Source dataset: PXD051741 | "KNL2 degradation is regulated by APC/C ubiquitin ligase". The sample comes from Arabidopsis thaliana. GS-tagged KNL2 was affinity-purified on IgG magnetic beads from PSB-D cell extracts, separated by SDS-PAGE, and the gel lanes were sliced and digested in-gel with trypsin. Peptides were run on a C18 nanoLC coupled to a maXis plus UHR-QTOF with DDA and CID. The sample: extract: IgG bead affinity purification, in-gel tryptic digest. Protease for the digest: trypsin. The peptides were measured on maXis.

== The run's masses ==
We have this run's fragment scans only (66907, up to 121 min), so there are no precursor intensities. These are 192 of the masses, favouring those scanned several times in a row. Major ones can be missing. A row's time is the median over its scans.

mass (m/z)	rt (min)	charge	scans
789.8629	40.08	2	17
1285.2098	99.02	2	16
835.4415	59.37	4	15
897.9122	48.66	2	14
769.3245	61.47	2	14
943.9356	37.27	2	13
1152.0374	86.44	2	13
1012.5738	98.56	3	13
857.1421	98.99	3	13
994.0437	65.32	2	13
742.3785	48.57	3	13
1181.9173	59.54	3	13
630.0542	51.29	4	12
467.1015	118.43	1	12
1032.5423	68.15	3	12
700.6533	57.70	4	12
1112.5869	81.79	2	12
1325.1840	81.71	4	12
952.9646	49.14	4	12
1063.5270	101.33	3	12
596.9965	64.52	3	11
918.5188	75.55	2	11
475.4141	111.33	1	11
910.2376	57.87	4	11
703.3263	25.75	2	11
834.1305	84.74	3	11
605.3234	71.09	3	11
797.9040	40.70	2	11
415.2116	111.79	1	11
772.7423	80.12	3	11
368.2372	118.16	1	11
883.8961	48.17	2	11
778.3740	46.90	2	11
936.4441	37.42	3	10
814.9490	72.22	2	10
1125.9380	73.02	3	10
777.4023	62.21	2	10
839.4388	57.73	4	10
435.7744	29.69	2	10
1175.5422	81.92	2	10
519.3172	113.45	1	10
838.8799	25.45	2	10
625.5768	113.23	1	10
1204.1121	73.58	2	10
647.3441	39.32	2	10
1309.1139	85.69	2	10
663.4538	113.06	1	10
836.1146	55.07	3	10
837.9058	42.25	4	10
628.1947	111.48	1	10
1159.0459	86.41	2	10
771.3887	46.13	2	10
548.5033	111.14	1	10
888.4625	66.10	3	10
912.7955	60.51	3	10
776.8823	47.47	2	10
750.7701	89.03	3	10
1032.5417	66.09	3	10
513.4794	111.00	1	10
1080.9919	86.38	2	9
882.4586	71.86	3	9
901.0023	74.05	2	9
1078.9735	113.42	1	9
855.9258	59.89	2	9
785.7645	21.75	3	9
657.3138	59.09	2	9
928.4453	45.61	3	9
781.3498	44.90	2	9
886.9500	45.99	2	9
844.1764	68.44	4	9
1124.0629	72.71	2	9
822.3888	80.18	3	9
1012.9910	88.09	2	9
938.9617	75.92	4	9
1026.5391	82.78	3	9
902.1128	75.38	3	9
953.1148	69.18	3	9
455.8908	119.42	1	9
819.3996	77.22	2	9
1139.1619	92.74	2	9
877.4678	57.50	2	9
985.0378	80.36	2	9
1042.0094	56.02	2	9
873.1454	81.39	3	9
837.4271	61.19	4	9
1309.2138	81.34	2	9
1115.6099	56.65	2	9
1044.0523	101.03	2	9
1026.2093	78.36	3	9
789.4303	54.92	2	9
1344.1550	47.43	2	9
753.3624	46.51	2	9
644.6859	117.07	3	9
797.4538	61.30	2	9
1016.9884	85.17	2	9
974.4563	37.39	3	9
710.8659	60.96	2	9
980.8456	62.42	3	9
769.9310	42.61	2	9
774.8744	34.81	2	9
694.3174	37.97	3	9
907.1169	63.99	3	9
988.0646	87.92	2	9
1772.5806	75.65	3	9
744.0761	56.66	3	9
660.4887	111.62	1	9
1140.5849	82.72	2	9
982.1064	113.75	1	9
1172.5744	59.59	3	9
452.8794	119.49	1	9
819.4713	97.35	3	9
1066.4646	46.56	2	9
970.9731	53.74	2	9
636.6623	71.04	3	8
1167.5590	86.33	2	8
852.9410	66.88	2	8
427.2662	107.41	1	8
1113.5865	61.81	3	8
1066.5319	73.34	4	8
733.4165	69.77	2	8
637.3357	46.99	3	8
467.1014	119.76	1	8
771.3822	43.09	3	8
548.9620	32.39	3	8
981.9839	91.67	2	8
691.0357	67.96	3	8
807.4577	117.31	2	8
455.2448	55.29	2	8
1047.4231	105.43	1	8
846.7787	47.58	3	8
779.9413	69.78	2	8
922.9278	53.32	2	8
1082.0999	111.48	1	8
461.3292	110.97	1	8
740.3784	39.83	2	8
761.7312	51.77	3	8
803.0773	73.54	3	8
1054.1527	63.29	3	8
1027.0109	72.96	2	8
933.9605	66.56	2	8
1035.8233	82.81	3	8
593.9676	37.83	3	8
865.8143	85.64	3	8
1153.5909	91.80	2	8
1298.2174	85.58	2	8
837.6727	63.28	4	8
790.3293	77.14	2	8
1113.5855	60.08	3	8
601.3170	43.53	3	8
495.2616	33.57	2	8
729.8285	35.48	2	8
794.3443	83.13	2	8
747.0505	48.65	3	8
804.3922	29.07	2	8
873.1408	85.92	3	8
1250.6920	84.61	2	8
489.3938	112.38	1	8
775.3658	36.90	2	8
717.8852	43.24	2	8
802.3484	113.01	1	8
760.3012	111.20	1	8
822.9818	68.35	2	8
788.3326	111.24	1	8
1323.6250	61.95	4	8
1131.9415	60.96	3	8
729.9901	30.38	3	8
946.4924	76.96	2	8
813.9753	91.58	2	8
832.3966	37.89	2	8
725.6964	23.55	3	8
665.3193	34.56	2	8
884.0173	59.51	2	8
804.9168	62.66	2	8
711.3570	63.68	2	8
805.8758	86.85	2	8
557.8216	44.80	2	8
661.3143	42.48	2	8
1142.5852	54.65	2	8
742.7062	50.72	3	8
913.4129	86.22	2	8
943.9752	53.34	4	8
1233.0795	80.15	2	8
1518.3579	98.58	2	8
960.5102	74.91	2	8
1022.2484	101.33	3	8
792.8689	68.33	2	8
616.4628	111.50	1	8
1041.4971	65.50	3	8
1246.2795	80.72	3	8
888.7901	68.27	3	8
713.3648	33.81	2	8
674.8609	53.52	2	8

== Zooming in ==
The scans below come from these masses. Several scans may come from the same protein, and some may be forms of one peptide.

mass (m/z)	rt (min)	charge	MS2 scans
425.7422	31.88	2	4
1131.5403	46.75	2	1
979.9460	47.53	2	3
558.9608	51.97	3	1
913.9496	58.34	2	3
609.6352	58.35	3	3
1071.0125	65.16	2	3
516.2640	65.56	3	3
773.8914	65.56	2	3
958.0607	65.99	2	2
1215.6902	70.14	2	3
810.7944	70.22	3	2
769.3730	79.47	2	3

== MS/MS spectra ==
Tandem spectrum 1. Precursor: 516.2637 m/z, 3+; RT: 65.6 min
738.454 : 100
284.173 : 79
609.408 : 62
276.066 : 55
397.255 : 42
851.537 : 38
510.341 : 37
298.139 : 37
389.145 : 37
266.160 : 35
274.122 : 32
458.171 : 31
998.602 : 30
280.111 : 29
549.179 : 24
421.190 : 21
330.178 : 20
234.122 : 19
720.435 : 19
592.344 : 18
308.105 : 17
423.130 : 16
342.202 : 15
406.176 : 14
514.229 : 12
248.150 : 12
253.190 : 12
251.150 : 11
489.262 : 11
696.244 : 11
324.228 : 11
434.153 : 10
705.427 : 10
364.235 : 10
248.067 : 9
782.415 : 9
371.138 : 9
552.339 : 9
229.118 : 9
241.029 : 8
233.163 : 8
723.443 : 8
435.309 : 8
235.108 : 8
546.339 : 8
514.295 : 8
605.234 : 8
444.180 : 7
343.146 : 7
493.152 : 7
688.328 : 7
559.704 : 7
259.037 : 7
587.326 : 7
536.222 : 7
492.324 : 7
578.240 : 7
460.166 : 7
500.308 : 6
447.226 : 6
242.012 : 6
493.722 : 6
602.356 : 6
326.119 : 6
Peak identities: 284.173 = y_2 +HK; 397.255 = y_3 +L; 510.341 = y_4 +I; 609.408 = y_5 +V; 738.454 = y_6 +E; 851.537 = y_7 +I; 998.602 = y_8 +F; 276.066 = b_2 +DC(+57.02); 389.145 = b_3 +L; 549.179 = b_4 +C(+57.02); 696.244 = b_5 +F; 266.160 = y_2-H2O; 720.435 = y_6-H2O; 371.138 = b_3-H2O; 248.067 = a_2; 229.118 = internal EV; 251.150 = internal LH; 274.122 = internal C(+57.02)L; 280.111 = internal C(+57.02)F-CO; 308.105 = internal C(+57.02)F; 342.202 = internal IEV; 364.235 = internal ILH; 421.190 = internal LC(+57.02)F; 434.153 = internal C(+57.02)LC(+57.02)
Potential peptides:
1. DC(+57.02)LC(+57.02)FIEVILHK (very strong, 99%)
From: Pyruvate decarboxylase 1 (PDC1, O82647)

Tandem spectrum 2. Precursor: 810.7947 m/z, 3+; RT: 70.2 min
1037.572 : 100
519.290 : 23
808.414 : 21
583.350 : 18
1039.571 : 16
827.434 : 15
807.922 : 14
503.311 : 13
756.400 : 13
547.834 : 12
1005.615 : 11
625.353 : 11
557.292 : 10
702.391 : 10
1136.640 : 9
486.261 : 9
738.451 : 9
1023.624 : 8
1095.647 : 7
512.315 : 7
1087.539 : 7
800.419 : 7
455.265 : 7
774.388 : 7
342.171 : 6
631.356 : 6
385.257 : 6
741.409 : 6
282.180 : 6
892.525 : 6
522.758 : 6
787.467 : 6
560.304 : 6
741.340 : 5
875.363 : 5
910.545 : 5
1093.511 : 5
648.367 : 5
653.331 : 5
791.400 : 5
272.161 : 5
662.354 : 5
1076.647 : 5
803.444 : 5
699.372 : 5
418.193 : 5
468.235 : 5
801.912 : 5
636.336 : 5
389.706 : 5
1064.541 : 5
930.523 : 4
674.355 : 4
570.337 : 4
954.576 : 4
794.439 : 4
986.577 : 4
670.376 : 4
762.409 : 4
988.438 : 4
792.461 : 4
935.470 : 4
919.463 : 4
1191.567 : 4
Peak identities: 385.257 = y_3 +LPR; 570.337 = y_5 +NA; 699.372 = y_6 +E; 756.400 = y_7 +G; 827.434 = y_8 +A; 1037.572 = y_10 +PL; 519.290 = y_10^2+; 1136.640 = y_11 +V; 455.265 = b_4; 738.451 = b_7 +VAL; 910.545 = b_9 +AT; 1023.624 = b_10 +L; 560.304 = y_11-NH3^2+; 930.523 = y_19-NH3^2+; 792.461 = b_8-NH3; 892.525 = b_9-H2O; 1005.615 = b_10-H2O; 1076.647 = b_11-H2O; 282.180 = internal PLA
Potential peptides:
1. LVNQVALATLAAEVPLAGENALPR (strong, 90%)
From: Beta-amylase 1, chloroplastic (BAM1, Q9LIR6)

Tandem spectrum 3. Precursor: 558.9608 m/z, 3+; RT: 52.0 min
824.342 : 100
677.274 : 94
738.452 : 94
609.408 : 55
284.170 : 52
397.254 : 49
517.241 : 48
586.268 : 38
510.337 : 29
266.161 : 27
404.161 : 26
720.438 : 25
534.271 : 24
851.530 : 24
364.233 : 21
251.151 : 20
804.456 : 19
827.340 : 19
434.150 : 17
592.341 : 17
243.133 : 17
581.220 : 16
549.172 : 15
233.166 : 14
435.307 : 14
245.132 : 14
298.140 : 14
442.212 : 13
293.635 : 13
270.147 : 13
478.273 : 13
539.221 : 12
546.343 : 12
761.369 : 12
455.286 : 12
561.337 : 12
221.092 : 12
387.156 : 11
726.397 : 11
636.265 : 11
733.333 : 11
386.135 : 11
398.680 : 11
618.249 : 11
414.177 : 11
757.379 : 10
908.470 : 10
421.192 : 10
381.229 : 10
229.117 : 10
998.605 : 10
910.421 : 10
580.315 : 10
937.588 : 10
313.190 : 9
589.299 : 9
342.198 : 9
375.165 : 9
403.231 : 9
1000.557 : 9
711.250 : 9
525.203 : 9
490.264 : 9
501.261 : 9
Compared with scan 1, this peptide measures about 128.09 Da heavier. The peaks in common include scan 1's y_2, y_3, y_4, y_5, y_6, y_7 and y_8. Shifted by that mass: that scan's b_2 to 404.161 (b_3 here), b_3 to 517.241 (b_4 here), b_4 to 677.274 (b_5 here), b_5 to 824.342 (b_6 here).
Peak identities: 284.170 = y_2 +HK; 397.254 = y_3 +L; 510.337 = y_4 +I; 609.408 = y_5 +V; 738.452 = y_6 +E; 851.530 = y_7 +I; 998.605 = y_8 +F; 404.161 = b_3 +KDC(+57.02); 517.241 = b_4 +L; 677.274 = b_5 +C(+57.02); 824.342 = b_6 +F; 266.161 = y_2-H2O; 720.438 = y_6-H2O; 229.117 = internal EV; 243.133 = internal IE; 251.151 = internal LH; 364.233 = internal ILH; 421.192 = internal LC(+57.02)F; 434.150 = internal C(+57.02)LC(+57.02); 455.286 = internal IEVI; 534.271 = internal LC(+57.02)FI; 581.220 = internal C(+57.02)LC(+57.02)F
Potential peptides:
1. KDC(+57.02)LC(+57.02)FIEVILHK (very strong, 99%)
From: Pyruvate decarboxylase 1 (PDC1, O82647)

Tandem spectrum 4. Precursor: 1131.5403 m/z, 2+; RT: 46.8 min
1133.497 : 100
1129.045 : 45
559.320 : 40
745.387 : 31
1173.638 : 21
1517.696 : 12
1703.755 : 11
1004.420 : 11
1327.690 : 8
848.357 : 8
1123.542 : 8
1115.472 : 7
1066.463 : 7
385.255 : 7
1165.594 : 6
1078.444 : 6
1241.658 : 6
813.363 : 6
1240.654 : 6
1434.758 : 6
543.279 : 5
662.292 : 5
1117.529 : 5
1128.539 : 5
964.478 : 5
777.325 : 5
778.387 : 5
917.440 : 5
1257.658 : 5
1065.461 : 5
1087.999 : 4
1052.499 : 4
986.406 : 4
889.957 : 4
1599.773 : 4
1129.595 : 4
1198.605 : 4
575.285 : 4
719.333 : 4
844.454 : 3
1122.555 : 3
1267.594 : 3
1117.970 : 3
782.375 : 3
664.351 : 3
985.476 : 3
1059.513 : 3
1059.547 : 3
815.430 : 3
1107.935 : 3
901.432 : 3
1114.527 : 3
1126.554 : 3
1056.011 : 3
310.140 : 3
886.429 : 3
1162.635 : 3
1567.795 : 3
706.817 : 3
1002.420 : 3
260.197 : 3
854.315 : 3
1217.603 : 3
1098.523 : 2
Peak identities: 559.320 = y_5; 745.387 = y_7 +GE; 844.454 = y_8 +V; 1240.654 = y_12; 1327.690 = y_13 +S; 664.351 = y_13^2+; 1052.499 = y_21^2+; 662.292 = b_7; 777.325 = b_8 +D; 848.357 = b_9 +A; 1517.696 = b_16; 1703.755 = b_18 +GE; 1126.554 = y_11-NH3; 1004.420 = b_11-H2O; 1122.555 = prec-H2O^2+; 1241.658 = y_12 isotope
Potential peptides:
1. SASVTSEDASSPADLVGEPSLSR (strong, 90%)
From: Serine/threonine-protein kinase VPS15 (VPS15, Q9M0E5)

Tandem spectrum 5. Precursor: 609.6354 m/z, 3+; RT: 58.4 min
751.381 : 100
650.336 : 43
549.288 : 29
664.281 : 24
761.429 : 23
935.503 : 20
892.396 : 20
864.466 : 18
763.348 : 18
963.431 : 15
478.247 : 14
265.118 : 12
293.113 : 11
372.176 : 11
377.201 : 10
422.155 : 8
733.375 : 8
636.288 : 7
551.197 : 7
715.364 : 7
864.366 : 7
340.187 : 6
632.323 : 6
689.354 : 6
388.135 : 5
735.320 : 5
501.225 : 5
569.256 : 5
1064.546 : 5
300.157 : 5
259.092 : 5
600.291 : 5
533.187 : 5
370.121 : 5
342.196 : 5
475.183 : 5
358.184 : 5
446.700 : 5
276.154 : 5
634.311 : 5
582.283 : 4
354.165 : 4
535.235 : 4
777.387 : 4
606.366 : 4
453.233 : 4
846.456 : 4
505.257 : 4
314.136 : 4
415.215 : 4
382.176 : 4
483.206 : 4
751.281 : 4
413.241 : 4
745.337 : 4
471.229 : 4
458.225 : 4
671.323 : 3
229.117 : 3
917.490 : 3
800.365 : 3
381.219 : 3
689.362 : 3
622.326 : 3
Peak identities: 276.154 = y_2 +EK; 377.201 = y_3 +T; 478.247 = y_4 +T; 549.288 = y_5 +A; 650.336 = y_6 +T; 751.381 = y_7 +T; 864.466 = y_8 +I; 935.503 = y_9 +A; 1064.546 = y_10 +E; 293.113 = b_2 +YE; 422.155 = b_3 +E; 551.197 = b_4 +E; 664.281 = b_5 +L; 763.348 = b_6 +V; 892.396 = b_7 +E; 963.431 = b_8 +A; 632.323 = y_6-H2O; 733.375 = y_7-H2O; 846.456 = y_8-H2O; 917.490 = y_9-H2O; 533.187 = b_4-H2O; 745.337 = b_6-H2O; 265.118 = a_2; 636.288 = a_5; 229.117 = internal VE; 259.092 = internal EE; 300.157 = internal VEA; 354.165 = internal EEL-H2O; 370.121 = internal EEE-H2O; 372.176 = internal EEL; 388.135 = internal EEE; 413.241 = internal LVEA; 415.215 = internal EAIT
Potential peptides:
1. YEEELVEAITTATTEK (very strong, 99%)
From: Pyruvate decarboxylase 1 (PDC1, O82647)

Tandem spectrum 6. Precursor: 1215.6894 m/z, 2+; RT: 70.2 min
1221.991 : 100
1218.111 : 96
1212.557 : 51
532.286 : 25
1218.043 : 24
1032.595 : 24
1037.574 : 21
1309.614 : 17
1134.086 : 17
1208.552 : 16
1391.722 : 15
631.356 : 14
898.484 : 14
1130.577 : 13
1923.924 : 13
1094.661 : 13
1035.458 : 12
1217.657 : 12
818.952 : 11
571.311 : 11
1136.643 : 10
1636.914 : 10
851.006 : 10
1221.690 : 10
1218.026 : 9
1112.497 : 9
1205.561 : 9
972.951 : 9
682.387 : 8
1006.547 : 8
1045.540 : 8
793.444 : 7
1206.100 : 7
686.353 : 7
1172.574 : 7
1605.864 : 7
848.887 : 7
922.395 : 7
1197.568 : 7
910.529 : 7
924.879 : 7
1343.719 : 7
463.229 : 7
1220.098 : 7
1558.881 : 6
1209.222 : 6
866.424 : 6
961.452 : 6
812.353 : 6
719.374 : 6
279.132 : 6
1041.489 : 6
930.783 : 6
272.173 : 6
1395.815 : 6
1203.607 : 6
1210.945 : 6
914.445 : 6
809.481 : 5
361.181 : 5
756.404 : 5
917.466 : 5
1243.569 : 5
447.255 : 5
Same neutral mass as scan 2, in a different charge state and at about the same time. Recurring here: scan 2's b_9, y_7, y_10 and y_11.
Peak identities: 272.173 = y_2 +PR; 756.404 = y_7; 1037.574 = y_10 +PLA; 1136.643 = y_11 +V; 809.481 = b_8; 910.529 = b_9 +T; 1094.661 = b_11 +LA
Potential peptides:
1. LVNQVALATLAAEVPLAGENALPR (strong, 90%)
From: Beta-amylase 1, chloroplastic (BAM1, Q9LIR6)

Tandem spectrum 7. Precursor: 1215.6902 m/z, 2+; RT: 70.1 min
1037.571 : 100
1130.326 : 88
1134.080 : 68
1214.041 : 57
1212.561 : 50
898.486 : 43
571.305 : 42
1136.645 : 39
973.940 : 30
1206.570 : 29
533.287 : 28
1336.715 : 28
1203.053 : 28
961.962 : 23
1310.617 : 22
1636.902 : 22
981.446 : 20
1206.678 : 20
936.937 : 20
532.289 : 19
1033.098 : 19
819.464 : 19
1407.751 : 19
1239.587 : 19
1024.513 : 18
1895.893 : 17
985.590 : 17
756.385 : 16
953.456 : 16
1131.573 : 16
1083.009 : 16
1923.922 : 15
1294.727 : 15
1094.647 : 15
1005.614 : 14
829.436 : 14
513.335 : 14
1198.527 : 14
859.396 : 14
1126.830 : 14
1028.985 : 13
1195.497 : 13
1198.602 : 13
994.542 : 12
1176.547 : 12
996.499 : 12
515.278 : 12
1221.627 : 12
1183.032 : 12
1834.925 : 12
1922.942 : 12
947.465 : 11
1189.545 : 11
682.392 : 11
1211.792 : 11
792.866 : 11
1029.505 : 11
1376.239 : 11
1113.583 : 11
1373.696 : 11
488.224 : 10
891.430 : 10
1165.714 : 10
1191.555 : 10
Same precursor as scan 6 and at about the same time. Shared peaks include that scan's b_11, y_10 and y_11.
Peak identities: 756.385 = y_7; 1037.571 = y_10 +PLA; 1136.645 = y_11 +V; 1336.715 = y_13 +AE; 1407.751 = y_14 +A; 1094.647 = b_11; 1294.727 = b_13 +AE; 1005.614 = b_10-H2O; 1206.678 = prec-H2O^2+
Potential peptides:
1. LVNQVALATLAAEVPLAGENALPR (strong, 90%)
From: Beta-amylase 1, chloroplastic (BAM1, Q9LIR6)

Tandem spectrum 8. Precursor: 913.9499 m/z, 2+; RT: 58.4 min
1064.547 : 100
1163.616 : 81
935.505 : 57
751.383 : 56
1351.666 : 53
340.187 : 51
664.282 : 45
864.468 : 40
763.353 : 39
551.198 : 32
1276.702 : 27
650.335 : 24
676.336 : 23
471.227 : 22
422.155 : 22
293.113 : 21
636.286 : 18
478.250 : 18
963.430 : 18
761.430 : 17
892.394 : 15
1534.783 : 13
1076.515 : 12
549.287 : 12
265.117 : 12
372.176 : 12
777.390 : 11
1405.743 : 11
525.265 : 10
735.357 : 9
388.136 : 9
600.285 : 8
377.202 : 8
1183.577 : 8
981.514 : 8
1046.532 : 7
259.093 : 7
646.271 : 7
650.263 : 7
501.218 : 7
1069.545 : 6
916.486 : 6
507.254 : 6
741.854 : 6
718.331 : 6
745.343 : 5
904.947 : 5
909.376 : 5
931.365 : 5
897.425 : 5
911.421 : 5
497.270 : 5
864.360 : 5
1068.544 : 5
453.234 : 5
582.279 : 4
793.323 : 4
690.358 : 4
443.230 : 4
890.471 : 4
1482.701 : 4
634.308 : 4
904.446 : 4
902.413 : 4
Same neutral mass as scan 5, at another charge and at about the same time. Shared peaks include scan 5's y_3, y_4, y_5, y_6, y_7, y_8, y_9 and y_10.
Peak identities: 377.202 = y_3 +TEK; 478.250 = y_4 +T; 549.287 = y_5 +A; 650.335 = y_6 +T; 751.383 = y_7 +T; 864.468 = y_8 +I; 935.505 = y_9 +A; 1064.547 = y_10 +E; 1163.616 = y_11 +V; 1276.702 = y_12 +L; 1405.743 = y_13 +E; 1534.783 = y_14 +E; 293.113 = b_2 +YE; 422.155 = b_3 +E; 551.198 = b_4 +E; 664.282 = b_5 +L; 763.353 = b_6 +V; 892.394 = b_7 +E; 963.430 = b_8 +A; 1076.515 = b_9 +I; 1046.532 = y_10-H2O; 646.271 = b_5-H2O; 745.343 = b_6-H2O; 265.117 = a_2; 636.286 = a_5; 735.357 = a_6; 904.947 = prec-H2O^2+; 259.093 = internal EE; 372.176 = internal EEL; 388.136 = internal EEE; 501.218 = internal EEEL
Potential peptides:
1. YEEELVEAITTATTEK (very strong, 99%)
From: Pyruvate decarboxylase 1 (PDC1, O82647)

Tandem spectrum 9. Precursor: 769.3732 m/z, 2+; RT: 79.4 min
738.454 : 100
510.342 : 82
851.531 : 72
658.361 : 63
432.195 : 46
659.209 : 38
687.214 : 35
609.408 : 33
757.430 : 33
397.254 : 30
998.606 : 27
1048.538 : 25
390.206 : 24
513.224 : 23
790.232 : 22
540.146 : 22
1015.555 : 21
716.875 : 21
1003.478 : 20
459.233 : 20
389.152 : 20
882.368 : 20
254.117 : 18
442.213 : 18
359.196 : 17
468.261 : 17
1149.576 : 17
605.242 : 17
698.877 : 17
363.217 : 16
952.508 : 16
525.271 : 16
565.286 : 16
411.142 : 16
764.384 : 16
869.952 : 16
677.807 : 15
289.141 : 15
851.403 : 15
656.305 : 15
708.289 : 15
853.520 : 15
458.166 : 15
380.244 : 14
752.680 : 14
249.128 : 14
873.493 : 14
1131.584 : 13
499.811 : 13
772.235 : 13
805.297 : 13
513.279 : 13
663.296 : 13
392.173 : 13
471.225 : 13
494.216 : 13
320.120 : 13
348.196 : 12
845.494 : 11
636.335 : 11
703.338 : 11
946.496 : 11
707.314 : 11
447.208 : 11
Compared with scan 1, the neutral mass is about 9.04 Da lighter. Recurring here: that scan's b_3, y_3, y_4, y_5, y_6, y_7 and y_8. Shifted by that mass: that scan's b_4 to 540.146, b_5 to 687.214.
Peak identities: 397.254 = y_3 +LHK; 510.342 = y_4 +I; 609.408 = y_5 +V; 738.454 = y_6 +E; 851.531 = y_7 +I; 998.606 = y_8 +F; 499.811 = y_8^2+; 389.152 = b_3 +DC(+57.02)L; 540.146 = b_4 +C(+47.98); 687.214 = b_5 +F; 1131.584 = y_9-H2O; 703.338 = y_11-NH3^2+; 390.206 = internal FIE
Potential peptides:
1. DC(+57.02)LC(+47.98)FIEVILHK (strong, 90%)
From: Pyruvate decarboxylase 1 (PDC1, O82647)

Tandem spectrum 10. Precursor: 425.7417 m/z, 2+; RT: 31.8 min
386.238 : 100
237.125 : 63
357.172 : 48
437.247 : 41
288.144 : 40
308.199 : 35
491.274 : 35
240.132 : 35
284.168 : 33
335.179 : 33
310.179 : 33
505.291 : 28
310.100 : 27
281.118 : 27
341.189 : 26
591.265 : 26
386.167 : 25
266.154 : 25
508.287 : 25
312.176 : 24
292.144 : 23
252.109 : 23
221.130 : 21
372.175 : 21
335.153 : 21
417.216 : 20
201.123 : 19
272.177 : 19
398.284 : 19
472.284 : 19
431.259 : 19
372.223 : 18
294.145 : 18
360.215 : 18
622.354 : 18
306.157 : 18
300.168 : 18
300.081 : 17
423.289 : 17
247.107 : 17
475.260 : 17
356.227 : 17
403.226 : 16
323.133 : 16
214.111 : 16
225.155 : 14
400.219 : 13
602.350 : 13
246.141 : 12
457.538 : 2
Peak identities: -
Potential peptides: not identified

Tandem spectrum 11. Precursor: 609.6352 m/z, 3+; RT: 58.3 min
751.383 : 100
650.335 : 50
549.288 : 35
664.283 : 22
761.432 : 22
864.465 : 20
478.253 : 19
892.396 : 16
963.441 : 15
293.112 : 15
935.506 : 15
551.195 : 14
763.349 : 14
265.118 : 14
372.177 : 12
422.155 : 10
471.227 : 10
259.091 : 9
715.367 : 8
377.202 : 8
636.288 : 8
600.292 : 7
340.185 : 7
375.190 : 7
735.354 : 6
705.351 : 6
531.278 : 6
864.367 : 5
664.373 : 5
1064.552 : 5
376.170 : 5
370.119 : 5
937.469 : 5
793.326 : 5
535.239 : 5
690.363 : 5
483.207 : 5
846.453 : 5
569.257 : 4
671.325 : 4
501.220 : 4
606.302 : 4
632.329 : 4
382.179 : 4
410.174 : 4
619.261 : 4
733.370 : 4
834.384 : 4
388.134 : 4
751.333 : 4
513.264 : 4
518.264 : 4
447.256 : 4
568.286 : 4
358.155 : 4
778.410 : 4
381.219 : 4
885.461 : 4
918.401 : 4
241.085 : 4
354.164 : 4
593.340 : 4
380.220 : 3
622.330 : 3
Same precursor as scan 5 and at about the same time. The peaks in common include scan 5's y_3, y_4, y_5, y_6, y_7, y_8, y_9 and y_10.
Peak identities: 377.202 = y_3 +TEK; 478.253 = y_4 +T; 549.288 = y_5 +A; 650.335 = y_6 +T; 751.383 = y_7 +T; 864.465 = y_8 +I; 935.506 = y_9 +A; 1064.552 = y_10 +E; 293.112 = b_2 +YE; 422.155 = b_3 +E; 551.195 = b_4 +E; 664.283 = b_5 +L; 763.349 = b_6 +V; 892.396 = b_7 +E; 963.441 = b_8 +A; 531.278 = y_5-H2O; 632.329 = y_6-H2O; 733.370 = y_7-H2O; 846.453 = y_8-H2O; 265.118 = a_2; 636.288 = a_5; 735.354 = a_6; 259.091 = internal EE; 354.164 = internal EEL-H2O; 372.177 = internal EEL; 375.190 = internal TTAT; 388.134 = internal EEE; 501.220 = internal EEEL
Potential peptides:
1. YEEELVEAITTATTEK (very strong, 99%)
From: Pyruvate decarboxylase 1 (PDC1, O82647)

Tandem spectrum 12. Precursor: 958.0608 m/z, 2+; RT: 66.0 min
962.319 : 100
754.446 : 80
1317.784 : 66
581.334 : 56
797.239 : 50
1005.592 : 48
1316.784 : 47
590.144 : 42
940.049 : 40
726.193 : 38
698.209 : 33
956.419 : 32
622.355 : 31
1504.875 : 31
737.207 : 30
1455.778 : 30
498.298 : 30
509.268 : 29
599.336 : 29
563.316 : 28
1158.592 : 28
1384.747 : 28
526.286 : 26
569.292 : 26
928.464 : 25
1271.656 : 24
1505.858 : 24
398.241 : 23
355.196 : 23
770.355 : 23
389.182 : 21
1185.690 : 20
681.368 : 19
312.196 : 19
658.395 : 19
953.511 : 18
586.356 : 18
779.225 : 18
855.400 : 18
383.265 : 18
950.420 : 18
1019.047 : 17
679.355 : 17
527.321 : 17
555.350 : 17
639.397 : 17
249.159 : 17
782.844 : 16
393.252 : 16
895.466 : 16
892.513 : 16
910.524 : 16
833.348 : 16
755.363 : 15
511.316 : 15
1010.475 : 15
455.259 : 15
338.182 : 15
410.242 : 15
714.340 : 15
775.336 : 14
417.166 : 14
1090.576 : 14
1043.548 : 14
Peak identities: 569.292 = y_5; 1005.592 = y_9; 1316.784 = y_12 +PTI; 1504.875 = y_14 +ST; 312.196 = b_3 +LPT; 498.298 = b_5 +VS; 599.336 = b_6 +T; 910.524 = b_9 +PTI; 393.252 = b_4-H2O; 581.334 = b_6-H2O; 892.513 = b_9-H2O; 1317.784 = y_12 isotope
Potential peptides:
1. LPTVSTPTIPILLSTYAK (strong, 90%)
From: AP-2 complex subunit alpha-2 (ALPHAC-AD, Q8LPK4)

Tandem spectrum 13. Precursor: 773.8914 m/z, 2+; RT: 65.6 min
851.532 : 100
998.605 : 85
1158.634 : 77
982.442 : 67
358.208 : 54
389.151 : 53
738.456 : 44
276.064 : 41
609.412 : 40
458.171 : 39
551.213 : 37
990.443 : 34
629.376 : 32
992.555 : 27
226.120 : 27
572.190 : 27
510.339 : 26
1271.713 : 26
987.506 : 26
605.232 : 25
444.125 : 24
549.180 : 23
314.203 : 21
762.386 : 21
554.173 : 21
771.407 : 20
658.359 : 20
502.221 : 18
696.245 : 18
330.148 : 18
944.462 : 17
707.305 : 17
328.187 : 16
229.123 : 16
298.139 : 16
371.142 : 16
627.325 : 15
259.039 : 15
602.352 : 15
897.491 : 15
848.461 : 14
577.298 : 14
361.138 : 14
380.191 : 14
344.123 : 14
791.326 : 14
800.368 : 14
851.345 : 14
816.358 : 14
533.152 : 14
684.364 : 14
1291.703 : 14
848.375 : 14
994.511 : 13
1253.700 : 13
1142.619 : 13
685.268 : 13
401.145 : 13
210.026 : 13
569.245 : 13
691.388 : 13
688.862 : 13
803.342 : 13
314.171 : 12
The same neutral mass as scan 1, at another charge and at about the same time. Shared peaks include scan 1's b_3, b_4, b_5, y_4, y_5, y_6, y_7 and y_8.
Peak identities: 510.339 = y_4; 609.412 = y_5 +V; 738.456 = y_6 +E; 851.532 = y_7 +I; 998.605 = y_8 +F; 1158.634 = y_9 +C(+57.02); 1271.713 = y_10 +L; 276.064 = b_2 +DC(+57.02); 389.151 = b_3 +L; 549.180 = b_4 +C(+57.02); 696.245 = b_5 +F; 1253.700 = y_10-H2O; 371.142 = b_3-H2O; 791.326 = b_6-H2O
Potential peptides:
1. DC(+57.02)LC(+57.02)FIEVILHK (very strong, 99%)
From: Pyruvate decarboxylase 1 (PDC1, O82647)

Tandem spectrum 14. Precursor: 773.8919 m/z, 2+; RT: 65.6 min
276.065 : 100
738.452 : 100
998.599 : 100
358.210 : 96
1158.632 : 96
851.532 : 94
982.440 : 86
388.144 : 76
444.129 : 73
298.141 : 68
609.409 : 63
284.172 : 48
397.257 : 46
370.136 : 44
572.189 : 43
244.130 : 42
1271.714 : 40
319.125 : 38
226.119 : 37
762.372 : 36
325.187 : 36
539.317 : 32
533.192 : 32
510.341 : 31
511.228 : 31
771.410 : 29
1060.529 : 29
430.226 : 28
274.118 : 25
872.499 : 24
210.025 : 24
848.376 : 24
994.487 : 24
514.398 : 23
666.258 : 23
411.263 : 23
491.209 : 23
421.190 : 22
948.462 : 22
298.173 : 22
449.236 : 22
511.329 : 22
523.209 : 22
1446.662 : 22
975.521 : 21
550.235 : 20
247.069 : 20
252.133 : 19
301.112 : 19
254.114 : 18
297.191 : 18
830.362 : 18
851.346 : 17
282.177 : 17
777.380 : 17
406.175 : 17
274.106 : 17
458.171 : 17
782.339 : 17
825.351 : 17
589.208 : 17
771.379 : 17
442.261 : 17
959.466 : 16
The same neutral mass as scan 1, at another charge and at about the same time. Recurring here: scan 1's b_2, y_2, y_3, y_4, y_5, y_6, y_7 and y_8.
Peak identities: 284.172 = y_2 +HK; 397.257 = y_3 +L; 510.341 = y_4 +I; 609.409 = y_5 +V; 738.452 = y_6 +E; 851.532 = y_7 +I; 998.599 = y_8 +F; 1158.632 = y_9 +C(+57.02); 1271.714 = y_10 +L; 276.065 = b_2 +DC(+57.02); 421.190 = internal LC(+57.02)F; 550.235 = internal C(+57.02)FIE
Potential peptides:
1. DC(+57.02)LC(+57.02)FIEVILHK (very strong, 99%)
From: Pyruvate decarboxylase 1 (PDC1, O82647)

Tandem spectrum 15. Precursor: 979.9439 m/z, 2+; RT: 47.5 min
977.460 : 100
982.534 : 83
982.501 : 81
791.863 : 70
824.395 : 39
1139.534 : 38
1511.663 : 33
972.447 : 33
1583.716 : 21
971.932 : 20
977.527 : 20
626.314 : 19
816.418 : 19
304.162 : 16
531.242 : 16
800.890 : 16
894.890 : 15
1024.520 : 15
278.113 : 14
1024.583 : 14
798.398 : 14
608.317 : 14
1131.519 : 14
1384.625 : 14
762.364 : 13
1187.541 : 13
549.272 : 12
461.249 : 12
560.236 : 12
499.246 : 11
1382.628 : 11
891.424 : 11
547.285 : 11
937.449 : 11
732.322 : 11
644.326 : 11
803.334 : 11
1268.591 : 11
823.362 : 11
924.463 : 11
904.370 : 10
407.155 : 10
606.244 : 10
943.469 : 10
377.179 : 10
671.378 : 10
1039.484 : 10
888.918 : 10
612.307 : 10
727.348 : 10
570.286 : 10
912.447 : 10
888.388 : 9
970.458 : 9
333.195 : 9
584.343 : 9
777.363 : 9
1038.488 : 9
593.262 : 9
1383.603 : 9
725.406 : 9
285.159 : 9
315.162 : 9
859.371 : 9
Peak identities: 333.195 = y_2 +WK; 461.249 = y_3 +Q; 608.317 = y_4 +F; 824.395 = y_6 +SE; 1038.488 = y_8 +DV; 1139.534 = y_9 +T; 1268.591 = y_10 +E; 1382.628 = y_11 +N; 1511.663 = y_12 +E; 894.890 = y_14^2+ +NY; 285.159 = b_3 +VAN; 560.236 = b_5-NH3; 803.334 = b_7-NH3; 904.370 = b_8-NH3; 407.155 = internal NYE; 1039.484 = y_8 isotope
Potential peptides:
1. VANYENETDVSEFQWK (very strong, 99%)
From: Serine/threonine-protein kinase VPS15 (VPS15, Q9M0E5)

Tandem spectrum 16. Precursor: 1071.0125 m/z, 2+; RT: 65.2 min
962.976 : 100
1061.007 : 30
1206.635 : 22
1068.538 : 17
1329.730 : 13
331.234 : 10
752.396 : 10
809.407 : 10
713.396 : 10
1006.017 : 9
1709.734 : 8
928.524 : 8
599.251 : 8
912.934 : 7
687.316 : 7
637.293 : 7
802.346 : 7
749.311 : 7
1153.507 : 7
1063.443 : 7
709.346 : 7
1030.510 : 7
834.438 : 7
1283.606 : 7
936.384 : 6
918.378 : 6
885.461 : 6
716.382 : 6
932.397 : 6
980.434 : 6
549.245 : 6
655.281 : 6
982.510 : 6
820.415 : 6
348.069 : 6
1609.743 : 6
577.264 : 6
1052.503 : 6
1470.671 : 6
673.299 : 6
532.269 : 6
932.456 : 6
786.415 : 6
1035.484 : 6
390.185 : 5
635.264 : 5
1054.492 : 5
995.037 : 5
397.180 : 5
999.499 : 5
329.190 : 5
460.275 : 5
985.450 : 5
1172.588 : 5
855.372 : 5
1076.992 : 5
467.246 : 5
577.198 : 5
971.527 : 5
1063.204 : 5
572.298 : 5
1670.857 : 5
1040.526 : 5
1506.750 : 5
Peak identities: 331.234 = y_3 +LAK; 460.275 = y_4 +E; 1206.635 = y_11; 1506.750 = y_13 +NW; 962.976 = y_17^2+; 635.264 = b_6; 749.311 = b_7 +N
Potential peptides:
1. ESPGTYNWGGYNELLELAK (strong, 90%)
From: Beta-amylase 1, chloroplastic (BAM1, Q9LIR6)

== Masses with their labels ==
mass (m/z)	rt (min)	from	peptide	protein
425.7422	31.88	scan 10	unknown	-
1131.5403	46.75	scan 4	SASVTSEDASSPADLVGEPSLSR	VPS15
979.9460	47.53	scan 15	VANYENETDVSEFQWK	VPS15
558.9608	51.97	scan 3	KDC(+57.02)LC(+57.02)FIEVILHK	PDC1
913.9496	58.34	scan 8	YEEELVEAITTATTEK	PDC1
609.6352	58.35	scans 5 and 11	YEEELVEAITTATTEK	PDC1
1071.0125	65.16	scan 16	ESPGTYNWGGYNELLELAK	BAM1
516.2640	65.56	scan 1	DC(+57.02)LC(+57.02)FIEVILHK	PDC1
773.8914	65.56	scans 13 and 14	DC(+57.02)LC(+57.02)FIEVILHK	PDC1
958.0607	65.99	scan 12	LPTVSTPTIPILLSTYAK	ALPHAC-AD
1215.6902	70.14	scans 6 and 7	LVNQVALATLAAEVPLAGENALPR	BAM1
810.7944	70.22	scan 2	LVNQVALATLAAEVPLAGENALPR	BAM1
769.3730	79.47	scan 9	DC(+57.02)LC(+47.98)FIEVILHK	PDC1

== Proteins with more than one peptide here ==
- Scans 1, 3, 5, 8, 9, 11, 13 and 14: 3 peptides of Pyruvate decarboxylase 1 (PDC1, O82647). These scans cover residues 554-582 of its 607 residues.
- Scans 2, 6, 7 and 16: 2 peptides of Beta-amylase 1, chloroplastic (BAM1, Q9LIR6). These scans cover residues 156-174 and 459-482 of its 575 residues.
- Scans 4 and 15: 2 peptides of Serine/threonine-protein kinase VPS15 (VPS15, Q9M0E5). These scans cover residues 1037-1059 and 1326-1341 of its 1494 residues.